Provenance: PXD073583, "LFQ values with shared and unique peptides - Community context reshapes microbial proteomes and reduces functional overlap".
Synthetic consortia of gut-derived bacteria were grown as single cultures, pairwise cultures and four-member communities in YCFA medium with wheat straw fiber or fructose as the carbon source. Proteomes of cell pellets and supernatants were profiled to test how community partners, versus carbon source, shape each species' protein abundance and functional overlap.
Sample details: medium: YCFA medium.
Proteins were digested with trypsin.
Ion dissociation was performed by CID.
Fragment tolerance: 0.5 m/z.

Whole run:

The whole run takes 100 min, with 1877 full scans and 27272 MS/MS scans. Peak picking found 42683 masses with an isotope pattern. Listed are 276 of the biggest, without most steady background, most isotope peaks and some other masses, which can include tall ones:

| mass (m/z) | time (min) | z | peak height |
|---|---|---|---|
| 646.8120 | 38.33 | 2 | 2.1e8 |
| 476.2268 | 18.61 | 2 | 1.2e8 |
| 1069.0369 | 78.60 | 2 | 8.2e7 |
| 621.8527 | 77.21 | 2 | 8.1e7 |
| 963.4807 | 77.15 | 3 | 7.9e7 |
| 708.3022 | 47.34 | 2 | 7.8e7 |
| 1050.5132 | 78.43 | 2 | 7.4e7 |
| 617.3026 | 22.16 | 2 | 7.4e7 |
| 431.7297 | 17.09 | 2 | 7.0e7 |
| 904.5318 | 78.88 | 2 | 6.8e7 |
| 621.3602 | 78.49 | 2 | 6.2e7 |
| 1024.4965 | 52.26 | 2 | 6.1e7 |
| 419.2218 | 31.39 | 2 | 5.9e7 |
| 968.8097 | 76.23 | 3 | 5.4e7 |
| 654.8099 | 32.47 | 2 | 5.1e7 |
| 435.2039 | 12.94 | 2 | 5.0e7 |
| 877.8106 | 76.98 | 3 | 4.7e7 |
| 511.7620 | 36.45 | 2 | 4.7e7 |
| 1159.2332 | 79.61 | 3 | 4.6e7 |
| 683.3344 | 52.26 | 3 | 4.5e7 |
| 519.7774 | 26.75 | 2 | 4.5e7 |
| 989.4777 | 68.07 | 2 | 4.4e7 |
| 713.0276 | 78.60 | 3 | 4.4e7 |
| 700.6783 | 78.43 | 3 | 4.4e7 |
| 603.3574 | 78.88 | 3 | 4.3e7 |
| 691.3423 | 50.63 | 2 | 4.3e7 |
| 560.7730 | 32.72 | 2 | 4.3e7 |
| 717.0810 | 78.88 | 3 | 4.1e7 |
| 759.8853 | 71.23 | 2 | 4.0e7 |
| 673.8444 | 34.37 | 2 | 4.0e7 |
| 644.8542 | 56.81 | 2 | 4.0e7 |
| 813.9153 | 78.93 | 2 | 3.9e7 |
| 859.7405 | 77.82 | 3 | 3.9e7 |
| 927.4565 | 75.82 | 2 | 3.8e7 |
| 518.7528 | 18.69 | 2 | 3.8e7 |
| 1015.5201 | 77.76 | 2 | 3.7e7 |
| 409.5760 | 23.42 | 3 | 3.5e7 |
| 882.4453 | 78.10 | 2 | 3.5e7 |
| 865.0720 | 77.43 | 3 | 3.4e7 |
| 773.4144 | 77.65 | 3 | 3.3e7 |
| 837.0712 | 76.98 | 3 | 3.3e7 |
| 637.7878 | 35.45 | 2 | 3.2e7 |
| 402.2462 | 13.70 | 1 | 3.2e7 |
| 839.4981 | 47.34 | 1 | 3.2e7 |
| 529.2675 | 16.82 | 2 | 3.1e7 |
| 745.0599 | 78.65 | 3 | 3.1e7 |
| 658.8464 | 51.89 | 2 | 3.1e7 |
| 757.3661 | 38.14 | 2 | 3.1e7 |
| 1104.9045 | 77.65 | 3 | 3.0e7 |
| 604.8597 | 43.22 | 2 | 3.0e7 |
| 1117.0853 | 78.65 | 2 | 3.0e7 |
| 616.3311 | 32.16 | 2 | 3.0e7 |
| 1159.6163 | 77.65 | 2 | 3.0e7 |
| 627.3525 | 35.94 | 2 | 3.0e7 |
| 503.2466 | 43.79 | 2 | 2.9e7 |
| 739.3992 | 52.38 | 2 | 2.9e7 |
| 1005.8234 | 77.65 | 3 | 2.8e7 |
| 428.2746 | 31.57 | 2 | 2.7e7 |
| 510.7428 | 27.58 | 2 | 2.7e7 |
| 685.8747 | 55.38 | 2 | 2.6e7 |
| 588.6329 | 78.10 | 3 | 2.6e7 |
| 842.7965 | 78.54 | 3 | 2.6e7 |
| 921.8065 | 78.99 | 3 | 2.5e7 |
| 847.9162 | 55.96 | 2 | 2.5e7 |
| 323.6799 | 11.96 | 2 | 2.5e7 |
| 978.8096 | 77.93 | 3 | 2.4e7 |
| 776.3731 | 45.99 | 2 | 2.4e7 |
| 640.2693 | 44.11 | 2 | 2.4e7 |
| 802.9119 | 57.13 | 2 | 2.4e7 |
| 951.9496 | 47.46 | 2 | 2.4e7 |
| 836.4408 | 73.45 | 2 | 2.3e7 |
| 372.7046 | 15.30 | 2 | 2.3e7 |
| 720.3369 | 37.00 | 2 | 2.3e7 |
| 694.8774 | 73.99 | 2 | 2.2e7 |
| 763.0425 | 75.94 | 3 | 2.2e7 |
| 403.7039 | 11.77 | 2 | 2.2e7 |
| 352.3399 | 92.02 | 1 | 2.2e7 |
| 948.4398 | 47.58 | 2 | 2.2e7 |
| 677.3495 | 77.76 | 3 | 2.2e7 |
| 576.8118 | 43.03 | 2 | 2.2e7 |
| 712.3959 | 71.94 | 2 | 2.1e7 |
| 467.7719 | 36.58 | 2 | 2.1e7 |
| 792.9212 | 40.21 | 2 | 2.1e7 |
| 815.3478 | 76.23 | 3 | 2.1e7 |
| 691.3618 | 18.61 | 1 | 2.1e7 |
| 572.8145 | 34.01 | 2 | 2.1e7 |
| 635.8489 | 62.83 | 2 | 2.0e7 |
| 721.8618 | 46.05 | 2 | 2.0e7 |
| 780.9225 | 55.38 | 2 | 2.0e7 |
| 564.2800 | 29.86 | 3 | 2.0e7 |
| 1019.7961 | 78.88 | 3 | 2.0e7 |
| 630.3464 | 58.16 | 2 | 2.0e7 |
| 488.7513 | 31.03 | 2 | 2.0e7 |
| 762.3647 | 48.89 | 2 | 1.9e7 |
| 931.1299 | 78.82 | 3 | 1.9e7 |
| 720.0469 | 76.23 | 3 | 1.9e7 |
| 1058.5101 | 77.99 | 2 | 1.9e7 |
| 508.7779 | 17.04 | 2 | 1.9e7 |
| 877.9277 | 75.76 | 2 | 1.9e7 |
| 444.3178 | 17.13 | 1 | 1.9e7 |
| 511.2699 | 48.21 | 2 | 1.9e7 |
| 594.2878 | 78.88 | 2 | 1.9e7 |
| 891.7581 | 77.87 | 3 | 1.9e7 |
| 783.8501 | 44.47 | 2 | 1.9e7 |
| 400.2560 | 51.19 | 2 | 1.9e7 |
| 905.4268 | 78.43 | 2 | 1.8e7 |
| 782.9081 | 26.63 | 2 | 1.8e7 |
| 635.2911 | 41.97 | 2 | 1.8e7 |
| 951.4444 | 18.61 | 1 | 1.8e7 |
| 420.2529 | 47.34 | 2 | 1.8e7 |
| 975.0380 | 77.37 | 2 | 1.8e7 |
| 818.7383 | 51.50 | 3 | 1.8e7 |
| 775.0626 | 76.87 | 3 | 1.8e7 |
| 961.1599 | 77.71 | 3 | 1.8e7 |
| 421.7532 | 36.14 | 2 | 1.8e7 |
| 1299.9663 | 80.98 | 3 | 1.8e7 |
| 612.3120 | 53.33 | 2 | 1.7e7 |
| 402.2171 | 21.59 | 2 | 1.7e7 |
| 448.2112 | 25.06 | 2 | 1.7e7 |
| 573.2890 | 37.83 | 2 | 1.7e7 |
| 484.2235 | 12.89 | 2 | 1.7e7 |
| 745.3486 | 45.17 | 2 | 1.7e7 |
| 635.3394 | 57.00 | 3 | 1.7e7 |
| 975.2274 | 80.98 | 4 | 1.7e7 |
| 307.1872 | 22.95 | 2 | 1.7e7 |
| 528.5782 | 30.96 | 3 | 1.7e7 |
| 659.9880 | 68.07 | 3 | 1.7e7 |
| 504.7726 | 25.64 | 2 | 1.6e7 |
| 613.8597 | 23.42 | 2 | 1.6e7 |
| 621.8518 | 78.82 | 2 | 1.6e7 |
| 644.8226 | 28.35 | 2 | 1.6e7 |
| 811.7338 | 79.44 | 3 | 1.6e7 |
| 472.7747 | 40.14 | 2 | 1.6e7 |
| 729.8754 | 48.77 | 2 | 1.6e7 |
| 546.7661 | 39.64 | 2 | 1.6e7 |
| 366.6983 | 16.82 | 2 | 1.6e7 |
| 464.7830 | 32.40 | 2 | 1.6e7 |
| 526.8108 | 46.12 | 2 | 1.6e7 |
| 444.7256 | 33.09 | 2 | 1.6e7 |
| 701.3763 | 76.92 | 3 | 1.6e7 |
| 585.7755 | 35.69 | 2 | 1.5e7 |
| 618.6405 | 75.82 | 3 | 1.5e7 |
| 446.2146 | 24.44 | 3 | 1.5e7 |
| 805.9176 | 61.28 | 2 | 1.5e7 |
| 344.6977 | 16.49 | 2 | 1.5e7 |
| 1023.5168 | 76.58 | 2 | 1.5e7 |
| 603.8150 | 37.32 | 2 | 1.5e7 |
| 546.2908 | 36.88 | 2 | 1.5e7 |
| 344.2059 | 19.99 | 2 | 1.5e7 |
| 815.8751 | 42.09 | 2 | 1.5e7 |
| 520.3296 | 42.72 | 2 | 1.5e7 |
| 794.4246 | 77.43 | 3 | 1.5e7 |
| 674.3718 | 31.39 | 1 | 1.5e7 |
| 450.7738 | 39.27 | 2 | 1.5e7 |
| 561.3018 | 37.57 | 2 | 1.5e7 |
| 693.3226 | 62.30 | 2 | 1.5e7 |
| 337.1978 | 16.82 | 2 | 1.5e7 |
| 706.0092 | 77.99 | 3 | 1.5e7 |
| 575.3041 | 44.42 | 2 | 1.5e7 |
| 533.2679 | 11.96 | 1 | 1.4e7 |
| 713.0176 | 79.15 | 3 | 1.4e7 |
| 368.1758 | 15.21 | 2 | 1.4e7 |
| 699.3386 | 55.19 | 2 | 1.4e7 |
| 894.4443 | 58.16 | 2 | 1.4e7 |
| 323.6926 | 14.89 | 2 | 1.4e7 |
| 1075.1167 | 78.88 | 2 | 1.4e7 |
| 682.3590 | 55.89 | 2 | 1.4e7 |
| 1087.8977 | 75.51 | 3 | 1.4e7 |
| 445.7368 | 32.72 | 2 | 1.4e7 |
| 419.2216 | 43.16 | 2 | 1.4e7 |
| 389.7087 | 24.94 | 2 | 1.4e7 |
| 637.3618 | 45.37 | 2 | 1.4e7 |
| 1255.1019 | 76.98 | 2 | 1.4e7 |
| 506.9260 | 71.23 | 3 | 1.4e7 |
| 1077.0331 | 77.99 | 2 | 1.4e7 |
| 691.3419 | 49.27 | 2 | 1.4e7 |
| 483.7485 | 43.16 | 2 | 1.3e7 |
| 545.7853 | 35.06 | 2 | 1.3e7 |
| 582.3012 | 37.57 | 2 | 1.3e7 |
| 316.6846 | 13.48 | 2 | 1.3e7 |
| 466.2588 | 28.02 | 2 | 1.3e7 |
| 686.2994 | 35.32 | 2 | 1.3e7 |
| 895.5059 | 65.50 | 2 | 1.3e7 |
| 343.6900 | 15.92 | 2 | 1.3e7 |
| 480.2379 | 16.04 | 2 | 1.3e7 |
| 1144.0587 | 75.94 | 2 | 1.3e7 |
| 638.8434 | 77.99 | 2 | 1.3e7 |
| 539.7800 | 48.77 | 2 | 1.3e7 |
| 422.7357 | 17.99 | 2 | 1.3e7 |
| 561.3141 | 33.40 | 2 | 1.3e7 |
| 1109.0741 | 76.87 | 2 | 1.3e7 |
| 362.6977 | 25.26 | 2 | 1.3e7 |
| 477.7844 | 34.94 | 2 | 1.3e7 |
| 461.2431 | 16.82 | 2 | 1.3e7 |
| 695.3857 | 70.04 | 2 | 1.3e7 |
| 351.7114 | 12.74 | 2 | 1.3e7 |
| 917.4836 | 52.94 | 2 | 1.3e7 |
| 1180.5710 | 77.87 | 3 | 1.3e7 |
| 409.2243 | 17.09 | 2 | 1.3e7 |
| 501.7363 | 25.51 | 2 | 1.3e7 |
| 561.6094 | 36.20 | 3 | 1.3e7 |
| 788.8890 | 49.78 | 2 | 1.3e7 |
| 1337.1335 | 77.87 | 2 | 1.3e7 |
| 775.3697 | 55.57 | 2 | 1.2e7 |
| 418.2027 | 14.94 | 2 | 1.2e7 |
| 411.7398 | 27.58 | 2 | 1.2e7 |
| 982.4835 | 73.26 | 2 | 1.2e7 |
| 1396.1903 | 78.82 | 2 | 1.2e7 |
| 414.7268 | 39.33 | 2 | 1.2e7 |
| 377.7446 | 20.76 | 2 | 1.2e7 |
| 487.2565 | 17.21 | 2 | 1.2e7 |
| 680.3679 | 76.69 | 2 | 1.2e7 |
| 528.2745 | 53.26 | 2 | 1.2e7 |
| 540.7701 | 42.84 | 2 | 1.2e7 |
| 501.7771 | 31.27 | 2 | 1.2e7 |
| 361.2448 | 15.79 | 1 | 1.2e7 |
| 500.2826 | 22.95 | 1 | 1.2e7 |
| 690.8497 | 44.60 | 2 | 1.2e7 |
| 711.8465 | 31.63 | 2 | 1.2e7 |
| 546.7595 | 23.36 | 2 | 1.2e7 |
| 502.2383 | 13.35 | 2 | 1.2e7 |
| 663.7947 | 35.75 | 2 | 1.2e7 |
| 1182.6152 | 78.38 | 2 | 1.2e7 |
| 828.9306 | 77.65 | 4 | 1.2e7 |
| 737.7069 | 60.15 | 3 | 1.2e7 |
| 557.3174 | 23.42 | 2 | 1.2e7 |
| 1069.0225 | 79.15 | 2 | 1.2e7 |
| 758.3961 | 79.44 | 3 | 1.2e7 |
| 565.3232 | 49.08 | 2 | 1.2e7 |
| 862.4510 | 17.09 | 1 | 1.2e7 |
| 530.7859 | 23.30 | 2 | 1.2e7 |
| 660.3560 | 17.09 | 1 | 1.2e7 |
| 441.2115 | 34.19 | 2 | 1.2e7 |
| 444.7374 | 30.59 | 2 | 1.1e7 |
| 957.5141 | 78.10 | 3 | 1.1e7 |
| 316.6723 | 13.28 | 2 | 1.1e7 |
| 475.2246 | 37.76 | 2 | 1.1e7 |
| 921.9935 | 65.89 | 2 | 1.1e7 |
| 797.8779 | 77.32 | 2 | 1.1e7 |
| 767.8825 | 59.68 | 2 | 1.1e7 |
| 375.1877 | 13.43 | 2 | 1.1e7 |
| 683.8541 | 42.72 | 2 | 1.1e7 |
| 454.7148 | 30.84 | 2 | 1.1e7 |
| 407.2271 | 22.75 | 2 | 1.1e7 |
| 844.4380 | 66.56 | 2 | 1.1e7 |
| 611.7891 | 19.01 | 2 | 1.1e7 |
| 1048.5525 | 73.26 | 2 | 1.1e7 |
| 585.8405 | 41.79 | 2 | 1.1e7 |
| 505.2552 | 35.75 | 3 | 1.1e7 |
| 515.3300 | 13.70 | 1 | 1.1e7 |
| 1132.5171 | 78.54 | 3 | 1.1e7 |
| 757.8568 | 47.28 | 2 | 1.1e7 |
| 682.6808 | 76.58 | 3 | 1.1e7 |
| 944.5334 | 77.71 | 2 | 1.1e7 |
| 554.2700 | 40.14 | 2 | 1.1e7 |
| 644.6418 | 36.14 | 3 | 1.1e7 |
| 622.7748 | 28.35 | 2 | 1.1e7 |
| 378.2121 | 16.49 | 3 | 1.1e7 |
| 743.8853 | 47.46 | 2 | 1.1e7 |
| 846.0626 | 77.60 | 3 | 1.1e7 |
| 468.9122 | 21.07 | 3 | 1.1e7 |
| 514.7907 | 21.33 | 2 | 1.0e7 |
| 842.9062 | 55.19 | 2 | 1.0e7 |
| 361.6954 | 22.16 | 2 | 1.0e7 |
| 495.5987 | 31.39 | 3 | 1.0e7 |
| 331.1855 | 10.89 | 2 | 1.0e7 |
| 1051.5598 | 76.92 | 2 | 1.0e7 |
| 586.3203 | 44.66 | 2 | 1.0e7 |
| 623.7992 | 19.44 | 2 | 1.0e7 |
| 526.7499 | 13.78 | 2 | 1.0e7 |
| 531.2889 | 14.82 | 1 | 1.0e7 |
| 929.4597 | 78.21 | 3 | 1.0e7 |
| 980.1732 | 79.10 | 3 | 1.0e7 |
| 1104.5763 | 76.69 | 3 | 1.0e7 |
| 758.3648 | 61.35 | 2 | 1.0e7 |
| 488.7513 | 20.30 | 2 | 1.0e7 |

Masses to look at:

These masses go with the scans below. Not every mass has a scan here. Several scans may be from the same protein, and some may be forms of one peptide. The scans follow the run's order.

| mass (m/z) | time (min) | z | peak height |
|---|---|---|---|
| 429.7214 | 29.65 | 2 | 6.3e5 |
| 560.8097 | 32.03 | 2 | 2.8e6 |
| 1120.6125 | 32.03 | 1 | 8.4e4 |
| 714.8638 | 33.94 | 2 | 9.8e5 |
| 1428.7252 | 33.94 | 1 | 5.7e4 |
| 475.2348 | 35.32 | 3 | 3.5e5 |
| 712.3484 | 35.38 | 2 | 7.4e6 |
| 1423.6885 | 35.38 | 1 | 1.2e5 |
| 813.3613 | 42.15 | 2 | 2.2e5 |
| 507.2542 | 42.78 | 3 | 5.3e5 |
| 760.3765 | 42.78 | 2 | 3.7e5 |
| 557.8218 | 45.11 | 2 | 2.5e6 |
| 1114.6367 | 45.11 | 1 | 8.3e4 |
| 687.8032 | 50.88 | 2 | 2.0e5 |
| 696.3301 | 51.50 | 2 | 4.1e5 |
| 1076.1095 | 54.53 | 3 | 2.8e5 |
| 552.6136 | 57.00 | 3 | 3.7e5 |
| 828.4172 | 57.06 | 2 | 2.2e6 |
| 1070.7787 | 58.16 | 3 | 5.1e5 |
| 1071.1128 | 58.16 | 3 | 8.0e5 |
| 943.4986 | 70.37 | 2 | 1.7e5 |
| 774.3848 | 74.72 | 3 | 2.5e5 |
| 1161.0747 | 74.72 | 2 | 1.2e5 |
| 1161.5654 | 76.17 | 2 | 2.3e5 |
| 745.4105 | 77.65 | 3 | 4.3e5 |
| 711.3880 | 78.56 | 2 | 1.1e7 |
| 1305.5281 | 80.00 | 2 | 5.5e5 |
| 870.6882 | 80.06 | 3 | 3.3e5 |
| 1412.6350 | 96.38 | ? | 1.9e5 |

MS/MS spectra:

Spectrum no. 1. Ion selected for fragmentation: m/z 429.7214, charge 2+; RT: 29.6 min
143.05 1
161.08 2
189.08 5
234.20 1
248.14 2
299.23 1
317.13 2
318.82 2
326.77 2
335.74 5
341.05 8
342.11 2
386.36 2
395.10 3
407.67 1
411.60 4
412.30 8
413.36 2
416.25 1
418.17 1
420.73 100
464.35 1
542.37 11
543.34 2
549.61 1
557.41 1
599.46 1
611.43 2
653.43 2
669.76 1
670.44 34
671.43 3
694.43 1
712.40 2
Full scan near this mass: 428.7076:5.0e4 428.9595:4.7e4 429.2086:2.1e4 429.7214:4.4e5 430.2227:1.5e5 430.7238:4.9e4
Fragment ions: {"b2": 189.08, "y2": 248.14, "y5-18^2": 326.77, "y5^2": 335.74, "precursor-18^2": 420.73, "y4": 542.37, "y4 isotope": 543.34, "y5": 670.44, "y5 isotope": 671.43}
Assignment: STQFFTK - near certain

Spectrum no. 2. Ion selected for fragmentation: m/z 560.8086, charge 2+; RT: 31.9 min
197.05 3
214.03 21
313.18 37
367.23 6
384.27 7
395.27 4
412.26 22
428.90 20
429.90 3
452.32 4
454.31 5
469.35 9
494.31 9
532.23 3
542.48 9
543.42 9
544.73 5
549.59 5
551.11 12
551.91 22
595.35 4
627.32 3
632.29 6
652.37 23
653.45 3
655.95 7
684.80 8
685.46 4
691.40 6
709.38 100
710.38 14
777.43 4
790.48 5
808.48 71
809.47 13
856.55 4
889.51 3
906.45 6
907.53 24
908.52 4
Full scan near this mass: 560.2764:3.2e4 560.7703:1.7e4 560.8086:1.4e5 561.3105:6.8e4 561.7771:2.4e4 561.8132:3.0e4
Fragment ions: {"b2-17": 197.05, "b2": 214.03, "b3": 313.18, "a4": 384.27, "b4-17": 395.27, "b4": 412.26, "b5-17": 452.32, "y9^2": 454.31, "b5": 469.35, "y4": 494.31, "precursor-18^2": 551.91, "y5": 595.35, "b7": 627.32, "y6": 652.37, "y6 isotope": 653.45, "y7-18": 691.40, "y7": 709.38, "y7 isotope": 710.38, "y8-18": 790.48, "y8": 808.48, "y8 isotope": 809.47, "y9-18": 889.51, "y9": 907.53, "y9 isotope": 908.52}
Assignment: VNVVGGTGYVR - near certain

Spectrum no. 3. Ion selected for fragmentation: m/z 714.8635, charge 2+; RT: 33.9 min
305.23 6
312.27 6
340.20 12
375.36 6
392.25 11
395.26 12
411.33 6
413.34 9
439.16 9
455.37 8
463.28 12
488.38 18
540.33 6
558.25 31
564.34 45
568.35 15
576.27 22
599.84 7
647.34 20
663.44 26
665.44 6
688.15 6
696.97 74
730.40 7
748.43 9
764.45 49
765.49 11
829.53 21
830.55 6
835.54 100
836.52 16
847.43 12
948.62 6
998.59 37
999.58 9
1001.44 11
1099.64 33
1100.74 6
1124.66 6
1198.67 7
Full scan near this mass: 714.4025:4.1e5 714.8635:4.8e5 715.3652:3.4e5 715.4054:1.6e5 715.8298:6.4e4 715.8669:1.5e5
Fragment ions: {"y3": 305.23, "b3-18": 312.27, "y4-17": 375.36, "y4": 392.25, "b4-18": 413.34, "y5": 463.28, "y6": 564.34, "b5-18": 576.27, "y12^2": 599.84, "b6-18": 647.34, "y7": 663.44, "b6": 665.44, "b7-18": 748.43, "y8": 764.45, "y8 isotope": 765.49, "y9": 835.54, "y9 isotope": 836.52, "b8-18": 847.43, "b9-18": 948.62, "y10": 998.59, "y10 isotope": 999.58, "y11": 1099.64, "y11 isotope": 1100.74, "b11": 1124.66, "y12": 1198.67}
Assignment: ETVTYATVTASSAK - near certain

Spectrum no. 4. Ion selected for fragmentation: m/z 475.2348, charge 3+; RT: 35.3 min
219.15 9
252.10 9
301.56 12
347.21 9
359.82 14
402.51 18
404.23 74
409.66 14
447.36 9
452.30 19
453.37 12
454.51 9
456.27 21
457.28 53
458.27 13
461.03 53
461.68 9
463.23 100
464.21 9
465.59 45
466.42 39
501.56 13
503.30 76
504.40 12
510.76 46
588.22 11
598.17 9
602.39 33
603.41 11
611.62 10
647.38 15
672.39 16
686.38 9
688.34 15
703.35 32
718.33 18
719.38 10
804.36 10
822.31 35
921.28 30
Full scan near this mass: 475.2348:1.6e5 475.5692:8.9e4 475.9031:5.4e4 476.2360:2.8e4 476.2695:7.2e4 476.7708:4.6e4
Fragment ions: {"y5^2": 252.10, "y3": 347.21, "y4": 404.23, "y8^2": 409.66, "b9-18^2": 452.30, "b9^2": 461.03, "y5": 503.30, "y5 isotope": 504.40, "b10^2": 510.76, "b6-18": 588.22, "y6": 602.39, "y6 isotope": 603.41, "b8": 822.31, "b9": 921.28}
Assignment: SNTDTSSEVVGSLK - near certain

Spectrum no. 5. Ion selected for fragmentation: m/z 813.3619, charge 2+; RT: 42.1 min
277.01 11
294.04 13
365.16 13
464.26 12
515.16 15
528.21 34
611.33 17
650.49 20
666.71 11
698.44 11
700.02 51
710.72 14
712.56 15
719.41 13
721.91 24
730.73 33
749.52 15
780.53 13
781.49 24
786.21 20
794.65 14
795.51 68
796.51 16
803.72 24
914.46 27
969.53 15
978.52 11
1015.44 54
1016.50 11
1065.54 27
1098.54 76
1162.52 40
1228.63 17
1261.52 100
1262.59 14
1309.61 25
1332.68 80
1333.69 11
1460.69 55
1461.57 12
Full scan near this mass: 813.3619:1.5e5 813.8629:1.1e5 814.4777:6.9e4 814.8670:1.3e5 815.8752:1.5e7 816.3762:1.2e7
Against scan 1, the neutral mass is about 767.28 Da heavier. Shifted by that mass, divided by the ion's charge: scan 1's y2 to 1015.44 (y8 here), y4 to 1309.61 (y10 here), y5^2 to 719.41 (y11^2 here).
Fragment ions: {"y2": 294.04, "y3": 365.16, "b4": 464.26, "y4": 528.21, "b5": 611.33, "y11^2": 719.41, "b12^2": 730.73, "y6": 786.21, "y7": 914.46, "b8": 969.53, "y8": 1015.44, "y8 isotope": 1016.50, "b9": 1098.54, "y9": 1162.52, "b10": 1261.52, "b10 isotope": 1262.59, "y10": 1309.61, "b11": 1332.68, "b11 isotope": 1333.69, "b12": 1460.69, "b12 isotope": 1461.57}
Assignment: STQFFTKEEYAQM(ox) - near certain

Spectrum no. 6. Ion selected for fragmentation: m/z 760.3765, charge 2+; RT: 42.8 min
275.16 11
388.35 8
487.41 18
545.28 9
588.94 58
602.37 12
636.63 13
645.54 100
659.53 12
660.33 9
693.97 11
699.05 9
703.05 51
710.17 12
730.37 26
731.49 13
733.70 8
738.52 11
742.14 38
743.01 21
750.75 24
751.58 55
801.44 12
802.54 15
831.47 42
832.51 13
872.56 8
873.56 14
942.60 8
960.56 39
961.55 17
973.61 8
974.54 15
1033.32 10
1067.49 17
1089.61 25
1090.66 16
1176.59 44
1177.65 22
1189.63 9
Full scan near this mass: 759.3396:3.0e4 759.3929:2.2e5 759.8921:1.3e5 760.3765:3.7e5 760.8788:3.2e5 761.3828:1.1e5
Fragment ions: {"y2": 275.16, "y3": 388.35, "y4": 487.41, "y9^2": 545.28, "y10^2": 588.94, "y5": 602.37, "y11^2": 645.54, "y12-18^2": 693.97, "y12^2": 703.05, "y6": 730.37, "y6 isotope": 731.49, "precursor-18^2": 751.58, "y7": 831.47, "y7 isotope": 832.51, "y8-18": 942.60, "y8": 960.56, "y8 isotope": 961.55, "b9": 1033.32, "y9": 1089.61, "y9 isotope": 1090.66, "y10": 1176.59, "y10 isotope": 1177.65}
Assignment: DDLSEETQDVIKK - near certain

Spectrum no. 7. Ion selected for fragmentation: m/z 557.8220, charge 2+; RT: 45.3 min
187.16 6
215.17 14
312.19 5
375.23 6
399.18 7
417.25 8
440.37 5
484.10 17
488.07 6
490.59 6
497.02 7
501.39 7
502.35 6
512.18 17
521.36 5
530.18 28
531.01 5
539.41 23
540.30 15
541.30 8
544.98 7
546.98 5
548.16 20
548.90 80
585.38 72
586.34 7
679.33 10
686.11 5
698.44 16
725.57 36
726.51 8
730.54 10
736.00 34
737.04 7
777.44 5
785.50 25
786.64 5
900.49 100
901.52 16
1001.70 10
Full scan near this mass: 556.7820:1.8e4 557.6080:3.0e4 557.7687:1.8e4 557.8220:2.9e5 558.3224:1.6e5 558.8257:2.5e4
Fragment ions: {"a2": 187.16, "b2": 215.17, "b3-18": 312.19, "y3": 375.23, "b4-18": 399.18, "b4": 417.25, "y9^2": 501.39, "b5": 530.18, "b5 isotope": 531.01, "precursor-18^2": 548.90, "y5": 585.38, "y5 isotope": 586.34, "y6": 698.44, "y7": 785.50, "y7 isotope": 786.64, "y8": 900.49, "y8 isotope": 901.52, "y9": 1001.70}
Assignment: LTDSLPIVEK - near certain

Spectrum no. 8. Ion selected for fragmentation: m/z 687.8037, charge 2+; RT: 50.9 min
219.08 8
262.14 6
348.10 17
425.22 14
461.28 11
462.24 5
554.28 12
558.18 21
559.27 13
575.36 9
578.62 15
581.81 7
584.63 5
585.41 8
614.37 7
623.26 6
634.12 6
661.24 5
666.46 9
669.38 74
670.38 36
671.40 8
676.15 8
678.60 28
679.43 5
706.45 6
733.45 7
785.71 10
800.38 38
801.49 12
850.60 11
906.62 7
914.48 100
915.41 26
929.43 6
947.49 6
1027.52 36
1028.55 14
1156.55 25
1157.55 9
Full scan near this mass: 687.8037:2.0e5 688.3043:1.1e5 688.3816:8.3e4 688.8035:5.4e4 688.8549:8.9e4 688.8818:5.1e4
Fragment ions: {"b2": 219.08, "y2": 262.14, "b3": 348.10, "y3": 425.22, "b4": 461.28, "y4": 554.28, "b5": 575.36, "y10^2": 614.37, "y5": 669.38, "y5 isotope": 670.38, "precursor-18^2": 678.60, "b6": 706.45, "y6": 800.38, "y6 isotope": 801.49, "y7": 914.48, "y7 isotope": 915.41, "y8": 1027.52, "y8 isotope": 1028.55, "y9": 1156.55, "y9 isotope": 1157.55}
Assignment: FAELNMDEYSR - near certain

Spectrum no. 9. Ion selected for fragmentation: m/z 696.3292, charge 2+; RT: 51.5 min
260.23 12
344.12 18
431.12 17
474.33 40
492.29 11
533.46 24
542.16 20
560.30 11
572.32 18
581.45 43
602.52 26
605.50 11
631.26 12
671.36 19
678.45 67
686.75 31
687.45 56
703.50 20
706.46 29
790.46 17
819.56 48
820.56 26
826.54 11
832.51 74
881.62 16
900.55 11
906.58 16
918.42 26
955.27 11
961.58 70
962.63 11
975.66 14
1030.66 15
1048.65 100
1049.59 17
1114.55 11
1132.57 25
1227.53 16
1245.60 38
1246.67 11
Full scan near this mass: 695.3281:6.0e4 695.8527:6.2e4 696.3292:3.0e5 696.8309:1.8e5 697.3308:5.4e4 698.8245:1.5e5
Compared with scan 6, the neutral mass is about 128.09 Da lighter. Moved by the same mass: scan 6's y3 to 260.23 (y2 here), y5 to 474.33 (y4 here), y6 to 602.52 (y5 here), y7 to 703.50 (y6 here), y8 to 832.51 (y7 here).
Fragment ions: {"y2": 260.23, "b3": 344.12, "b4": 431.12, "y4": 474.33, "b5-18": 542.16, "b5": 560.30, "y10^2": 581.45, "y5": 602.52, "b6-18": 671.36, "precursor-18^2": 687.45, "y6": 703.50, "b7": 790.46, "y7": 832.51, "b8": 918.42, "y8": 961.58, "y8 isotope": 962.63, "y9-18": 1030.66, "y9": 1048.65, "y9 isotope": 1049.59, "b10-18": 1114.55, "b10": 1132.57, "b11-18": 1227.53, "b11": 1245.60, "b11 isotope": 1246.67}
Assignment: DDLSEETQDVIK - near certain

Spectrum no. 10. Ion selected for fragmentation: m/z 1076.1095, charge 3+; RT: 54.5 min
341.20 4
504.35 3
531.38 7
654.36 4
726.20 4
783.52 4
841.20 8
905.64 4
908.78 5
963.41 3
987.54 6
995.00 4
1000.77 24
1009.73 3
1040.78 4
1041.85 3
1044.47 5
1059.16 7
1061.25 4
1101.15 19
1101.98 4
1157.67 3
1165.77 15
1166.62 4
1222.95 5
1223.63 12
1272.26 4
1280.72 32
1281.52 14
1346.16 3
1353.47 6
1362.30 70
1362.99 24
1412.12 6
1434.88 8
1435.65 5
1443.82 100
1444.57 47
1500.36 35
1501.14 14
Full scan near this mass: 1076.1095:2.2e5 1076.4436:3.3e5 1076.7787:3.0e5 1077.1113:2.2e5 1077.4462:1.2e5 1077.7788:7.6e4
Fragment ions: {"b3": 341.20, "b4": 504.35, "y8^2": 531.38, "y5": 654.36, "y12^2": 783.52, "y13^2": 841.20, "y14^2": 905.64, "y24^3": 1000.77, "y18^2": 1101.15, "y19^2": 1165.77, "y20^2": 1222.95, "y21^2": 1280.72, "y22^2": 1362.30, "y23^2": 1443.82, "y24^2": 1500.36}
Assignment: NLLYYDDEGGNYEDDNM(ox)QYEDEPRPR - near certain

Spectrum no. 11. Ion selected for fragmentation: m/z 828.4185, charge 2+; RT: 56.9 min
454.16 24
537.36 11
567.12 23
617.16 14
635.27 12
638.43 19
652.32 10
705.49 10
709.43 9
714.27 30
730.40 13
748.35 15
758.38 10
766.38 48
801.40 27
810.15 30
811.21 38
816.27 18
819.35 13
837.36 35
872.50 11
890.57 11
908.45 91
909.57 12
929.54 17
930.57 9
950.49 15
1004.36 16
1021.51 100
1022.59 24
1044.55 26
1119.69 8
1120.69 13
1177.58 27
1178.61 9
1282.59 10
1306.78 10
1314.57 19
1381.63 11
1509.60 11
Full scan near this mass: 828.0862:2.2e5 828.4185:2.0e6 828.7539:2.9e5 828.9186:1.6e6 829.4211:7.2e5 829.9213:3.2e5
Fragment ions: {"y4": 537.36, "b6": 635.27, "y5": 652.32, "b7-18": 730.40, "b7": 748.35, "y6": 766.38, "b8-18": 801.40, "y7": 837.36, "b9-18": 872.50, "b9": 890.57, "y8": 908.45, "y8 isotope": 909.57, "y9": 1021.51, "y9 isotope": 1022.59, "y10": 1120.69, "y11": 1177.58, "y11 isotope": 1178.61, "b12": 1282.59, "y12": 1306.78, "b13": 1381.63, "b14": 1509.60}
Assignment: YSVEGVLAANDYVQK - near certain

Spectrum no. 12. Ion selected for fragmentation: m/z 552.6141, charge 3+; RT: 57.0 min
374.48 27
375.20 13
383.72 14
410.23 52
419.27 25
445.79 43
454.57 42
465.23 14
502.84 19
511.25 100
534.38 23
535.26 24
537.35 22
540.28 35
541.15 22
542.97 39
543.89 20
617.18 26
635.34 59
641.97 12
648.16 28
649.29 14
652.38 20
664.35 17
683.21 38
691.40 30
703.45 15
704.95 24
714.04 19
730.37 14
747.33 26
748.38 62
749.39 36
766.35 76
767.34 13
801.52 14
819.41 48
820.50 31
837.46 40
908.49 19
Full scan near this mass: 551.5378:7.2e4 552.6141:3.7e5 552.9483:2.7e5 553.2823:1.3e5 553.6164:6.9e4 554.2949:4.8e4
The same neutral mass as scan 11, in a different charge state and at about the same time. Recurring here: scan 11's b6, b7, y4, y5, y6, y7 and y8.
Fragment ions: {"y6^2": 383.72, "b8^2": 410.23, "y7^2": 419.27, "b9^2": 445.79, "y8^2": 454.57, "y9^2": 511.25, "y4": 537.35, "b6": 635.34, "b12^2": 641.97, "y5": 652.38, "b13^2": 691.40, "y13^2": 703.45, "b7-18": 730.37, "b7": 748.38, "b7 isotope": 749.39, "y6": 766.35, "y6 isotope": 767.34, "b8": 819.41, "b8 isotope": 820.50, "y7": 837.46, "y8": 908.49}
Assignment: YSVEGVLAANDYVQK - near certain

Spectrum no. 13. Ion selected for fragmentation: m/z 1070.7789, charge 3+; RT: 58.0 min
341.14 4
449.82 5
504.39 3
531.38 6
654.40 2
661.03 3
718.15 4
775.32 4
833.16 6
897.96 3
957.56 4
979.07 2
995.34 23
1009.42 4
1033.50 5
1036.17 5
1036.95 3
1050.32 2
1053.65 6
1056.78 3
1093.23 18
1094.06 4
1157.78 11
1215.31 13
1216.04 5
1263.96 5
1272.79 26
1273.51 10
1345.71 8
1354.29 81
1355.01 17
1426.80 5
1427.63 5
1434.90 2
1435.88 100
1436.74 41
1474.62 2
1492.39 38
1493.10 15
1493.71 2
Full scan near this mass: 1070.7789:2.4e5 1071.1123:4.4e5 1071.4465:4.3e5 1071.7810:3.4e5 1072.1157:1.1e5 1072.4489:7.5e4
Compared with scan 10, the neutral mass is about 15.99 Da lighter. Recurring here: that scan's b3, b4, y5 and y8^2. Shifted by that mass, divided by the ion's charge: that scan's y12^2 to 775.32, y13^2 to 833.16, y18^2 to 1093.23, y19^2 to 1157.78, y20^2 to 1215.31.
Fragment ions: {"b3": 341.14, "y7^2": 449.82, "b4": 504.39, "y8^2": 531.38, "y5": 654.40, "y10^2": 661.03, "y12^2": 775.32, "y13^2": 833.16, "y23^3": 957.56, "y15^2": 979.07, "y24^3": 995.34, "b8-17": 1009.42, "y16^2": 1036.17, "y18^2": 1093.23, "y19^2": 1157.78, "y20^2": 1215.31, "y21^2": 1272.79, "y22^2": 1354.29, "y23^2": 1435.88, "y24^2": 1492.39}
Assignment: NLLYYDDEGGNYEDDNMQYEDEPRPR - near certain

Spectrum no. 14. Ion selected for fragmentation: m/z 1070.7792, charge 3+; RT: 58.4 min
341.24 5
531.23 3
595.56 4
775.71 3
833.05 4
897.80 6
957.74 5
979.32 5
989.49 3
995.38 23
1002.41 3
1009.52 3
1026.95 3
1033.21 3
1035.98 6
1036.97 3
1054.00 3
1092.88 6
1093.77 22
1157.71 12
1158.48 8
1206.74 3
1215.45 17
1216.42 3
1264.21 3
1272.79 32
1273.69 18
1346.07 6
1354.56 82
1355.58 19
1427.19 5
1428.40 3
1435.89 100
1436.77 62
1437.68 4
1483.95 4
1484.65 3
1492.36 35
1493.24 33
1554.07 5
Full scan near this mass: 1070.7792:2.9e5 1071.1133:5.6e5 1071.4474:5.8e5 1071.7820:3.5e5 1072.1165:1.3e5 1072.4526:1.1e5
Same precursor as scan 13 and at about the same time. The peaks in common include scan 13's y16^2, y18^2, y19^2, y20^2, y21^2, y23^2, y24^2 and y24^3.
Fragment ions: {"b3": 341.24, "y8^2": 531.23, "y9^2": 595.56, "y13^2": 833.05, "y24^3": 995.38, "b17-18^2": 1002.41, "b8-17": 1009.52, "y16^2": 1035.98, "y18^2": 1092.88, "y19^2": 1157.71, "y20^2": 1215.45, "y21^2": 1272.79, "y23^2": 1435.89, "y24^2": 1492.36}
Assignment: NLLYYDDEGGNYEDDNMQYEDEPRPR - very likely

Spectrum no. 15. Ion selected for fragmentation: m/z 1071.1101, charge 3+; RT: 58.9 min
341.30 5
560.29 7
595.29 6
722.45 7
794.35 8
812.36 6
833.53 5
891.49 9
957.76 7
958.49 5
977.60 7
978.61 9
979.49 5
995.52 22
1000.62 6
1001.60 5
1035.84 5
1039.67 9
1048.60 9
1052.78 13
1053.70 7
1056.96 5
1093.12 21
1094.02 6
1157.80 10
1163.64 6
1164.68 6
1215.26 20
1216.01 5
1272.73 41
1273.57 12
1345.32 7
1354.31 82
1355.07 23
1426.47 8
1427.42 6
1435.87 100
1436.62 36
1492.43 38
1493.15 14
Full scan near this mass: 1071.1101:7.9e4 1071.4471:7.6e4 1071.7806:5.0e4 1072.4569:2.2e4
Fragment ions: {"b3": 341.30, "y9^2": 595.29, "y15^2": 978.61, "y24^3": 995.52, "y16^2": 1035.84, "y18^2": 1093.12, "y19^2": 1157.80, "y20^2": 1215.26, "y21^2": 1272.73, "y22^2": 1354.31, "y23-18^2": 1426.47, "y23^2": 1435.87, "y24^2": 1492.43}
Assignment: NLLYYDDEGGNYEDDNMQYEDEPRPR via the M+1 peak - toss-up or NLLYYDDEGGN(deam)YEDDNMQYEDEPRPR - long shot or NLLYYDDEGGNYEDDN(deam)MQYEDEPRPR - long shot

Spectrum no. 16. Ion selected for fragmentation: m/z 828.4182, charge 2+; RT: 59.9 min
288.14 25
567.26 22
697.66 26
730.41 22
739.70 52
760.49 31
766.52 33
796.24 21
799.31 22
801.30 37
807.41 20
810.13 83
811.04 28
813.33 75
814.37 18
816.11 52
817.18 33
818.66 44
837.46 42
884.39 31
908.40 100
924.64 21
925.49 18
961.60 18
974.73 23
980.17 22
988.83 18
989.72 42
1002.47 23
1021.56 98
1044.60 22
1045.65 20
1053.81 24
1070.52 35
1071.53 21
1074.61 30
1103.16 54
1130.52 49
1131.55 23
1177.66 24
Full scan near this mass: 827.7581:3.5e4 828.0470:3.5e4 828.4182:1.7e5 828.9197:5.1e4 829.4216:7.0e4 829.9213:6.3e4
The same precursor as scan 11, but 3 min later. Shared peaks include scan 11's y6, y7, y8, y9 and y11.
Fragment ions: {"b7-18": 730.41, "y6": 766.52, "y7": 837.46, "y8": 908.40, "y9": 1021.56, "y11": 1177.66}
Assignment: YSVEGVLAANDYVQK - very likely

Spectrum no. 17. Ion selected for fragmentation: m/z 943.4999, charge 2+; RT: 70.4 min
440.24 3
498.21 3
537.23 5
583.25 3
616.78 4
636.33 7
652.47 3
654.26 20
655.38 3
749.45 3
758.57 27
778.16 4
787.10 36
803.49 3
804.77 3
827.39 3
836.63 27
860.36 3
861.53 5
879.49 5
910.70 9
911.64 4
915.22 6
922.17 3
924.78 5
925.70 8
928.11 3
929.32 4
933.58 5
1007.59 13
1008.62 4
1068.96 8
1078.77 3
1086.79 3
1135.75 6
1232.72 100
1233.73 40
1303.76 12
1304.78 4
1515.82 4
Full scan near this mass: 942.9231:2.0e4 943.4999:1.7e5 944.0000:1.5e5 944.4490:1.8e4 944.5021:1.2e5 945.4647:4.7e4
Fragment ions: {"a5": 440.24, "b6": 583.25, "y12^2": 616.78, "b7-18": 636.33, "y13^2": 652.47, "b7": 654.26, "b7 isotope": 655.38, "y15-18^2": 749.45, "y15^2": 758.57, "y16^2": 787.10, "y7": 803.49, "y17^2": 836.63, "b10-18": 861.53, "b10": 879.49, "y8-17": 933.58, "y9": 1007.59, "y9 isotope": 1008.62, "y10": 1078.77, "y11": 1135.75, "y12": 1232.72, "y12 isotope": 1233.73, "y13": 1303.76, "y13 isotope": 1304.78, "y15": 1515.82}
Assignment: VDVGPDAPGAGFSEITLIK - near certain

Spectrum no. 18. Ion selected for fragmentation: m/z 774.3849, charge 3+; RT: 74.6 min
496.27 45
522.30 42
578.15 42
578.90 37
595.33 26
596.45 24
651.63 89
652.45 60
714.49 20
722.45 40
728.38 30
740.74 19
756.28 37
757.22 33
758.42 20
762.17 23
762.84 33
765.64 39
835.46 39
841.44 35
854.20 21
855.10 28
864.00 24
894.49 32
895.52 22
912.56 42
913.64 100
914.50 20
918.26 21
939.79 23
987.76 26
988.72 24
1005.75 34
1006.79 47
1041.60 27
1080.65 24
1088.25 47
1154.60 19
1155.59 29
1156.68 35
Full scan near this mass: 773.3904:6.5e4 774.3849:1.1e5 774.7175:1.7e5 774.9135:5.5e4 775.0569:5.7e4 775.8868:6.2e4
Fragment ions: {"y3": 496.27, "y4": 595.33, "b14^2": 714.49, "b7": 728.38, "y13^2": 740.74, "b8": 841.44, "y15^2": 854.20, "b17-18^2": 855.10, "b17^2": 864.00, "y7": 894.49, "b9": 912.56, "b18^2": 913.64, "y16^2": 918.26, "b19^2": 1006.79, "b10": 1041.60, "y9 or y19-17^2": 1080.65, "b20^2": 1088.25}
Assignment: SGDQVQILAEVTDANGQVWYK - near certain

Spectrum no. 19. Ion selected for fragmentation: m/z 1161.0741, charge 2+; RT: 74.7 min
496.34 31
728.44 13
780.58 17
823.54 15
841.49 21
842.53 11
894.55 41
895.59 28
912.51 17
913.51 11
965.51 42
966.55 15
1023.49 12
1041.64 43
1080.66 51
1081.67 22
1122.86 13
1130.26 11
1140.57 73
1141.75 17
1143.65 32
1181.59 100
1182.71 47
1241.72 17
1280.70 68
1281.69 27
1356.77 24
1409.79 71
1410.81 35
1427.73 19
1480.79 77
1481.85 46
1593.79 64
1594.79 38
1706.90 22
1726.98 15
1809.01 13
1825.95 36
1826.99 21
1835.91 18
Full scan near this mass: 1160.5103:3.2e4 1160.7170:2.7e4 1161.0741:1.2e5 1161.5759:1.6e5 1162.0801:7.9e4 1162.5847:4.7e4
The same neutral mass as scan 18, at another charge and at about the same time. Recurring here: that scan's b7, b8, b9, b10, y3 and y7.
Fragment ions: {"y3": 496.34, "b7": 728.44, "y6": 780.58, "b8-18": 823.54, "b8": 841.49, "b8 isotope": 842.53, "y7": 894.55, "b9": 912.51, "b9 isotope": 913.51, "y8": 965.51, "y8 isotope": 966.55, "b10-18": 1023.49, "b10": 1041.64, "y9": 1080.66, "y9 isotope": 1081.67, "b11": 1140.57, "b11 isotope": 1141.75, "y10": 1181.59, "y10 isotope": 1182.71, "b12": 1241.72, "y11": 1280.70, "y11 isotope": 1281.69, "b13": 1356.77, "y12": 1409.79, "y12 isotope": 1410.81, "b14": 1427.73, "y13": 1480.79, "y13 isotope": 1481.85, "y14": 1593.79, "y14 isotope": 1594.79, "y15": 1706.90, "b17": 1726.98, "b18-17": 1809.01, "b18": 1825.95, "b18 isotope": 1826.99}
Assignment: SGDQVQILAEVTDANGQVWYK - near certain

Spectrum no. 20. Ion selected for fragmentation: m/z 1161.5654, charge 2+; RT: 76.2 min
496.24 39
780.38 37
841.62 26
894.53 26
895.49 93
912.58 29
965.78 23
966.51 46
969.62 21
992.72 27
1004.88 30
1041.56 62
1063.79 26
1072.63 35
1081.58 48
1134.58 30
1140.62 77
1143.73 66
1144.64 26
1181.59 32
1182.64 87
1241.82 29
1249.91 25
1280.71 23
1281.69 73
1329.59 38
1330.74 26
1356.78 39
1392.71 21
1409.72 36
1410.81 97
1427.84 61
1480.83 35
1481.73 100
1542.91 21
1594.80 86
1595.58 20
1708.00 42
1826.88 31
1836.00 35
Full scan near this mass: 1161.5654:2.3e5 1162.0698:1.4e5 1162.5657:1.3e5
Against scan 19, the neutral mass is about 0.98 Da heavier. Shared peaks include scan 19's b9, b10, b11, b12, b13, b14, y3 and y6.
Fragment ions: {"y3": 496.24, "y6": 780.38, "b8": 841.62, "b9-18": 894.53, "y7": 895.49, "b9": 912.58, "y8": 966.51, "b10": 1041.56, "y9": 1081.58, "b11": 1140.62, "y10": 1182.64, "b12": 1241.82, "y11": 1281.69, "b13": 1356.78, "y12-18": 1392.71, "b14-18": 1409.72, "y12": 1410.81, "b14": 1427.84, "y13": 1481.73, "b15": 1542.91, "y14": 1594.80, "y15": 1708.00, "b18": 1826.88, "y16": 1836.00}
Assignment: SGDQVQILAEVTDAN(deam)GQVWYK - near certain

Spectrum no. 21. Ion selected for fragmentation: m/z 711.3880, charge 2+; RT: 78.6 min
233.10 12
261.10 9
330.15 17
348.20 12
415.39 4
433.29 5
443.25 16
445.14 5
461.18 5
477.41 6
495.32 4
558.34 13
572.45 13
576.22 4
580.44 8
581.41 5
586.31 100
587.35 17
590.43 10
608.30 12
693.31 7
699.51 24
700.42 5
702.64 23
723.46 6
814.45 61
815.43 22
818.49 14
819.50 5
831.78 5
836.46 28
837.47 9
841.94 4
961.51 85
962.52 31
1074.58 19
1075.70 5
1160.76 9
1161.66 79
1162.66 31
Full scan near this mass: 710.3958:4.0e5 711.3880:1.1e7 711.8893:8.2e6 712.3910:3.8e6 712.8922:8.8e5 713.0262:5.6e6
Fragment ions: {"a2": 233.10, "b2": 261.10, "b3-18": 330.15, "b3": 348.20, "a4": 433.29, "b4-18": 443.25, "b4": 461.18, "y10-18^2": 572.45, "a5": 580.44, "y5": 586.31, "y5 isotope": 587.35, "b5-18": 590.43, "b5": 608.30, "y6": 699.51, "y6 isotope": 700.42, "precursor-18^2": 702.64, "b6": 723.46, "y7": 814.45, "y7 isotope": 815.43, "b7-18": 818.49, "b7-18 isotope": 819.50, "b7": 836.46, "b7 isotope": 837.47, "y8": 961.51, "y8 isotope": 962.52, "y9": 1074.58, "y9 isotope": 1075.70, "b10": 1160.76, "y10": 1161.66, "y10 isotope": 1162.66}
Assignment: FLSLFDIPNLDK - near certain

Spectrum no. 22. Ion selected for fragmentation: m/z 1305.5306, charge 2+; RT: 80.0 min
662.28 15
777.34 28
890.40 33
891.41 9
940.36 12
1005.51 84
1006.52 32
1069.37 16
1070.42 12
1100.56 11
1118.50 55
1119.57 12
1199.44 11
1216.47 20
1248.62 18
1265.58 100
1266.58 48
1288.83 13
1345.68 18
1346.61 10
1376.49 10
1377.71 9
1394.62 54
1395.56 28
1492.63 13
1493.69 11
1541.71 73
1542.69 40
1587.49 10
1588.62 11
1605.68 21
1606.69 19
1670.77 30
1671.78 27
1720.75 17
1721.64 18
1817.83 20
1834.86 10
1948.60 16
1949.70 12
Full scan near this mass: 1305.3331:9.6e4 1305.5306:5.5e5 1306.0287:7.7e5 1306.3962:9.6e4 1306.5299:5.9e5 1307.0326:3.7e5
Fragment ions: {"y6": 662.28, "y7": 777.34, "y8": 890.40, "y8 isotope": 891.41, "b8": 940.36, "y9": 1005.51, "y9 isotope": 1006.52, "b9": 1069.37, "b9 isotope": 1070.42, "y10-18": 1100.56, "y10": 1118.50, "y10 isotope": 1119.57, "b10-17": 1199.44, "b10": 1216.47, "y21^2 or y11-17": 1248.62, "y11": 1265.58, "y11 isotope": 1266.58, "y12": 1394.62, "y12 isotope": 1395.56, "b12": 1492.63, "b12 isotope": 1493.69, "y13": 1541.71, "y13 isotope": 1542.69, "b13-17": 1588.62, "b13": 1605.68, "b13 isotope": 1606.69, "y14": 1670.77, "y14 isotope": 1671.78, "b14": 1720.75, "b14 isotope": 1721.64, "y15": 1817.83}
Assignment: NFADDDDFEFEFLDLDNDNDGK - near certain

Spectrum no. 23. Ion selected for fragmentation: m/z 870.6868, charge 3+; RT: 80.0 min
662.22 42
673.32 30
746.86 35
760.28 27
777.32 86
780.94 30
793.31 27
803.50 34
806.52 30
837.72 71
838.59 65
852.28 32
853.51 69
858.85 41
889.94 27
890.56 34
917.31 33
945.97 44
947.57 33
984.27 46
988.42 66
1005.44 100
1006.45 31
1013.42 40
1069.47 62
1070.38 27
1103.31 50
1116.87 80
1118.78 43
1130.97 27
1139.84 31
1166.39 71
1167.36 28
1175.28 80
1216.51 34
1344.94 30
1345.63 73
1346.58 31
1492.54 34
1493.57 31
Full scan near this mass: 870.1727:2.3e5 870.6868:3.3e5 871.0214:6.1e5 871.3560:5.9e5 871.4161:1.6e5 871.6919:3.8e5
The same neutral mass as scan 22, at another charge and at about the same time. The peaks in common include that scan's b9, b10, b12, y6, y7, y8, y9 and y10.
Fragment ions: {"y6": 662.22, "b11^2": 673.32, "b12^2": 746.86, "y7-17": 760.28, "y7": 777.32, "b7": 793.31, "b13^2": 803.50, "y8": 890.56, "b15^2": 917.31, "y9": 1005.44, "y9 isotope": 1006.45, "b9": 1069.47, "b9 isotope": 1070.38, "y10": 1118.78, "y19^2": 1139.84, "y20^2": 1175.28, "b10": 1216.51, "b11": 1345.63, "b11 isotope": 1346.58, "b12": 1492.54, "b12 isotope": 1493.57}
Assignment: NFADDDDFEFEFLDLDNDNDGK - near certain

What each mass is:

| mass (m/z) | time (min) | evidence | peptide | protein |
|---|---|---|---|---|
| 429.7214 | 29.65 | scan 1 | STQFFTK | Uncharacterized protein (A0A1M6GAR0) |
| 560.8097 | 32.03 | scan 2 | VNVVGGTGYVR | Uncharacterized conserved protein YgiM, contains N-terminal SH3 domain, DUF1202 family (A0A1M6BDZ8) |
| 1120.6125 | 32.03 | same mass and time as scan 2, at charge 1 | VNVVGGTGYVR | Uncharacterized conserved protein YgiM, contains N-terminal SH3 domain, DUF1202 family (A0A1M6BDZ8) |
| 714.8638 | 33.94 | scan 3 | ETVTYATVTASSAK | Uncharacterized conserved protein YgiM, contains N-terminal SH3 domain, DUF1202 family (A0A1M6BDZ8) |
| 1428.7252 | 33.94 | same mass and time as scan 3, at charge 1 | ETVTYATVTASSAK | Uncharacterized conserved protein YgiM, contains N-terminal SH3 domain, DUF1202 family (A0A1M6BDZ8) |
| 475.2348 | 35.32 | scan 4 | SNTDTSSEVVGSLK | Uncharacterized conserved protein YgiM, contains N-terminal SH3 domain, DUF1202 family (A0A1M6BDZ8) |
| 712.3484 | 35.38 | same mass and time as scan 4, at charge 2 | SNTDTSSEVVGSLK | Uncharacterized conserved protein YgiM, contains N-terminal SH3 domain, DUF1202 family (A0A1M6BDZ8) |
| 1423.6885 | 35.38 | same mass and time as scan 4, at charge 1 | SNTDTSSEVVGSLK | Uncharacterized conserved protein YgiM, contains N-terminal SH3 domain, DUF1202 family (A0A1M6BDZ8) |
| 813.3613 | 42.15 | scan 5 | STQFFTKEEYAQM(ox) | Uncharacterized protein (A0A1M6GAR0) |
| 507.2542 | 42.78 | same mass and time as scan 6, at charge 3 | DDLSEETQDVIKK | Uncharacterized protein (A0A1M6GAR0) |
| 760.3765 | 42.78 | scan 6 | DDLSEETQDVIKK | Uncharacterized protein (A0A1M6GAR0) |
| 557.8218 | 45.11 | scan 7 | LTDSLPIVEK | Uncharacterized protein (A0A1M6GAR0) |
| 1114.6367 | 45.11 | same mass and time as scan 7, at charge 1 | LTDSLPIVEK | Uncharacterized protein (A0A1M6GAR0) |
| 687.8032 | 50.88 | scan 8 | FAELNMDEYSR | Alpha-galactosidase (A0A1M6AEP8) |
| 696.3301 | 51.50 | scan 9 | DDLSEETQDVIK | Uncharacterized protein (A0A1M6GAR0) |
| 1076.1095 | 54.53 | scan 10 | NLLYYDDEGGNYEDDNM(ox)QYEDEPRPR | Uncharacterized conserved protein YgiM, contains N-terminal SH3 domain, DUF1202 family (A0A1M6BDZ8) |
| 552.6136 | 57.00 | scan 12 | YSVEGVLAANDYVQK | Uncharacterized conserved protein YgiM, contains N-terminal SH3 domain, DUF1202 family (A0A1M6BDZ8) |
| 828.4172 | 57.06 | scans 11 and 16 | YSVEGVLAANDYVQK | Uncharacterized conserved protein YgiM, contains N-terminal SH3 domain, DUF1202 family (A0A1M6BDZ8) |
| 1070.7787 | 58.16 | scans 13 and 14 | NLLYYDDEGGNYEDDNMQYEDEPRPR | Uncharacterized conserved protein YgiM, contains N-terminal SH3 domain, DUF1202 family (A0A1M6BDZ8) |
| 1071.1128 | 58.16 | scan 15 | NLLYYDDEGGNYEDDNMQYEDEPRPR via the M+1 peak (only a guess) | Uncharacterized conserved protein YgiM, contains N-terminal SH3 domain, DUF1202 family (A0A1M6BDZ8), if the peptide is right |
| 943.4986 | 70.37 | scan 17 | VDVGPDAPGAGFSEITLIK | Alpha-galactosidase (A0A1M6AEP8) |
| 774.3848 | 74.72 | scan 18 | SGDQVQILAEVTDANGQVWYK | Uncharacterized conserved protein YgiM, contains N-terminal SH3 domain, DUF1202 family (A0A1M6BDZ8) |
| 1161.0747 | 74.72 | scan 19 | SGDQVQILAEVTDANGQVWYK | Uncharacterized conserved protein YgiM, contains N-terminal SH3 domain, DUF1202 family (A0A1M6BDZ8) |
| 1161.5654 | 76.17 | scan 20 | SGDQVQILAEVTDAN(deam)GQVWYK | Uncharacterized conserved protein YgiM, contains N-terminal SH3 domain, DUF1202 family (A0A1M6BDZ8) |
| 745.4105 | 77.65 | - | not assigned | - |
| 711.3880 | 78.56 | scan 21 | FLSLFDIPNLDK | Uncharacterized protein (A0A1M6GAR0) |
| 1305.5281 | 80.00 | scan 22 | NFADDDDFEFEFLDLDNDNDGK | Uncharacterized conserved protein YgiM, contains N-terminal SH3 domain, DUF1202 family (A0A1M6BDZ8) |
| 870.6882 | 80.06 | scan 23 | NFADDDDFEFEFLDLDNDNDGK | Uncharacterized conserved protein YgiM, contains N-terminal SH3 domain, DUF1202 family (A0A1M6BDZ8) |
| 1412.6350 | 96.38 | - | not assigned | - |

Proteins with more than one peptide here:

- Scans 1, 5, 6, 7, 9 and 21: 6 peptides of Uncharacterized protein (SAMN02745229_04058, A0A1M6GAR0, Butyrivibrio fibrisolvens). These scans cover residues 145-154, 247-259, 445-456 and 501-513 of its 513 residues.
- Scans 2, 3, 4, 10, 11, 12, 13, 14, 16, 18, 19, 20, 22 and 23: 7 peptides of Uncharacterized conserved protein YgiM, contains N-terminal SH3 domain, DUF1202 family (SAMN02745229_03133, A0A1M6BDZ8, Butyrivibrio fibrisolvens). These scans cover residues 32-45, 48-93, 305-319, 353-378 and 446-467 of its 469 residues. Scan 15 may belong here too.
- Scans 8 and 17: 2 peptides of Alpha-galactosidase (SAMN02745229_02942, A0A1M6AEP8, Butyrivibrio fibrisolvens). These scans cover residues 67-77 and 187-205 of its 432 residues.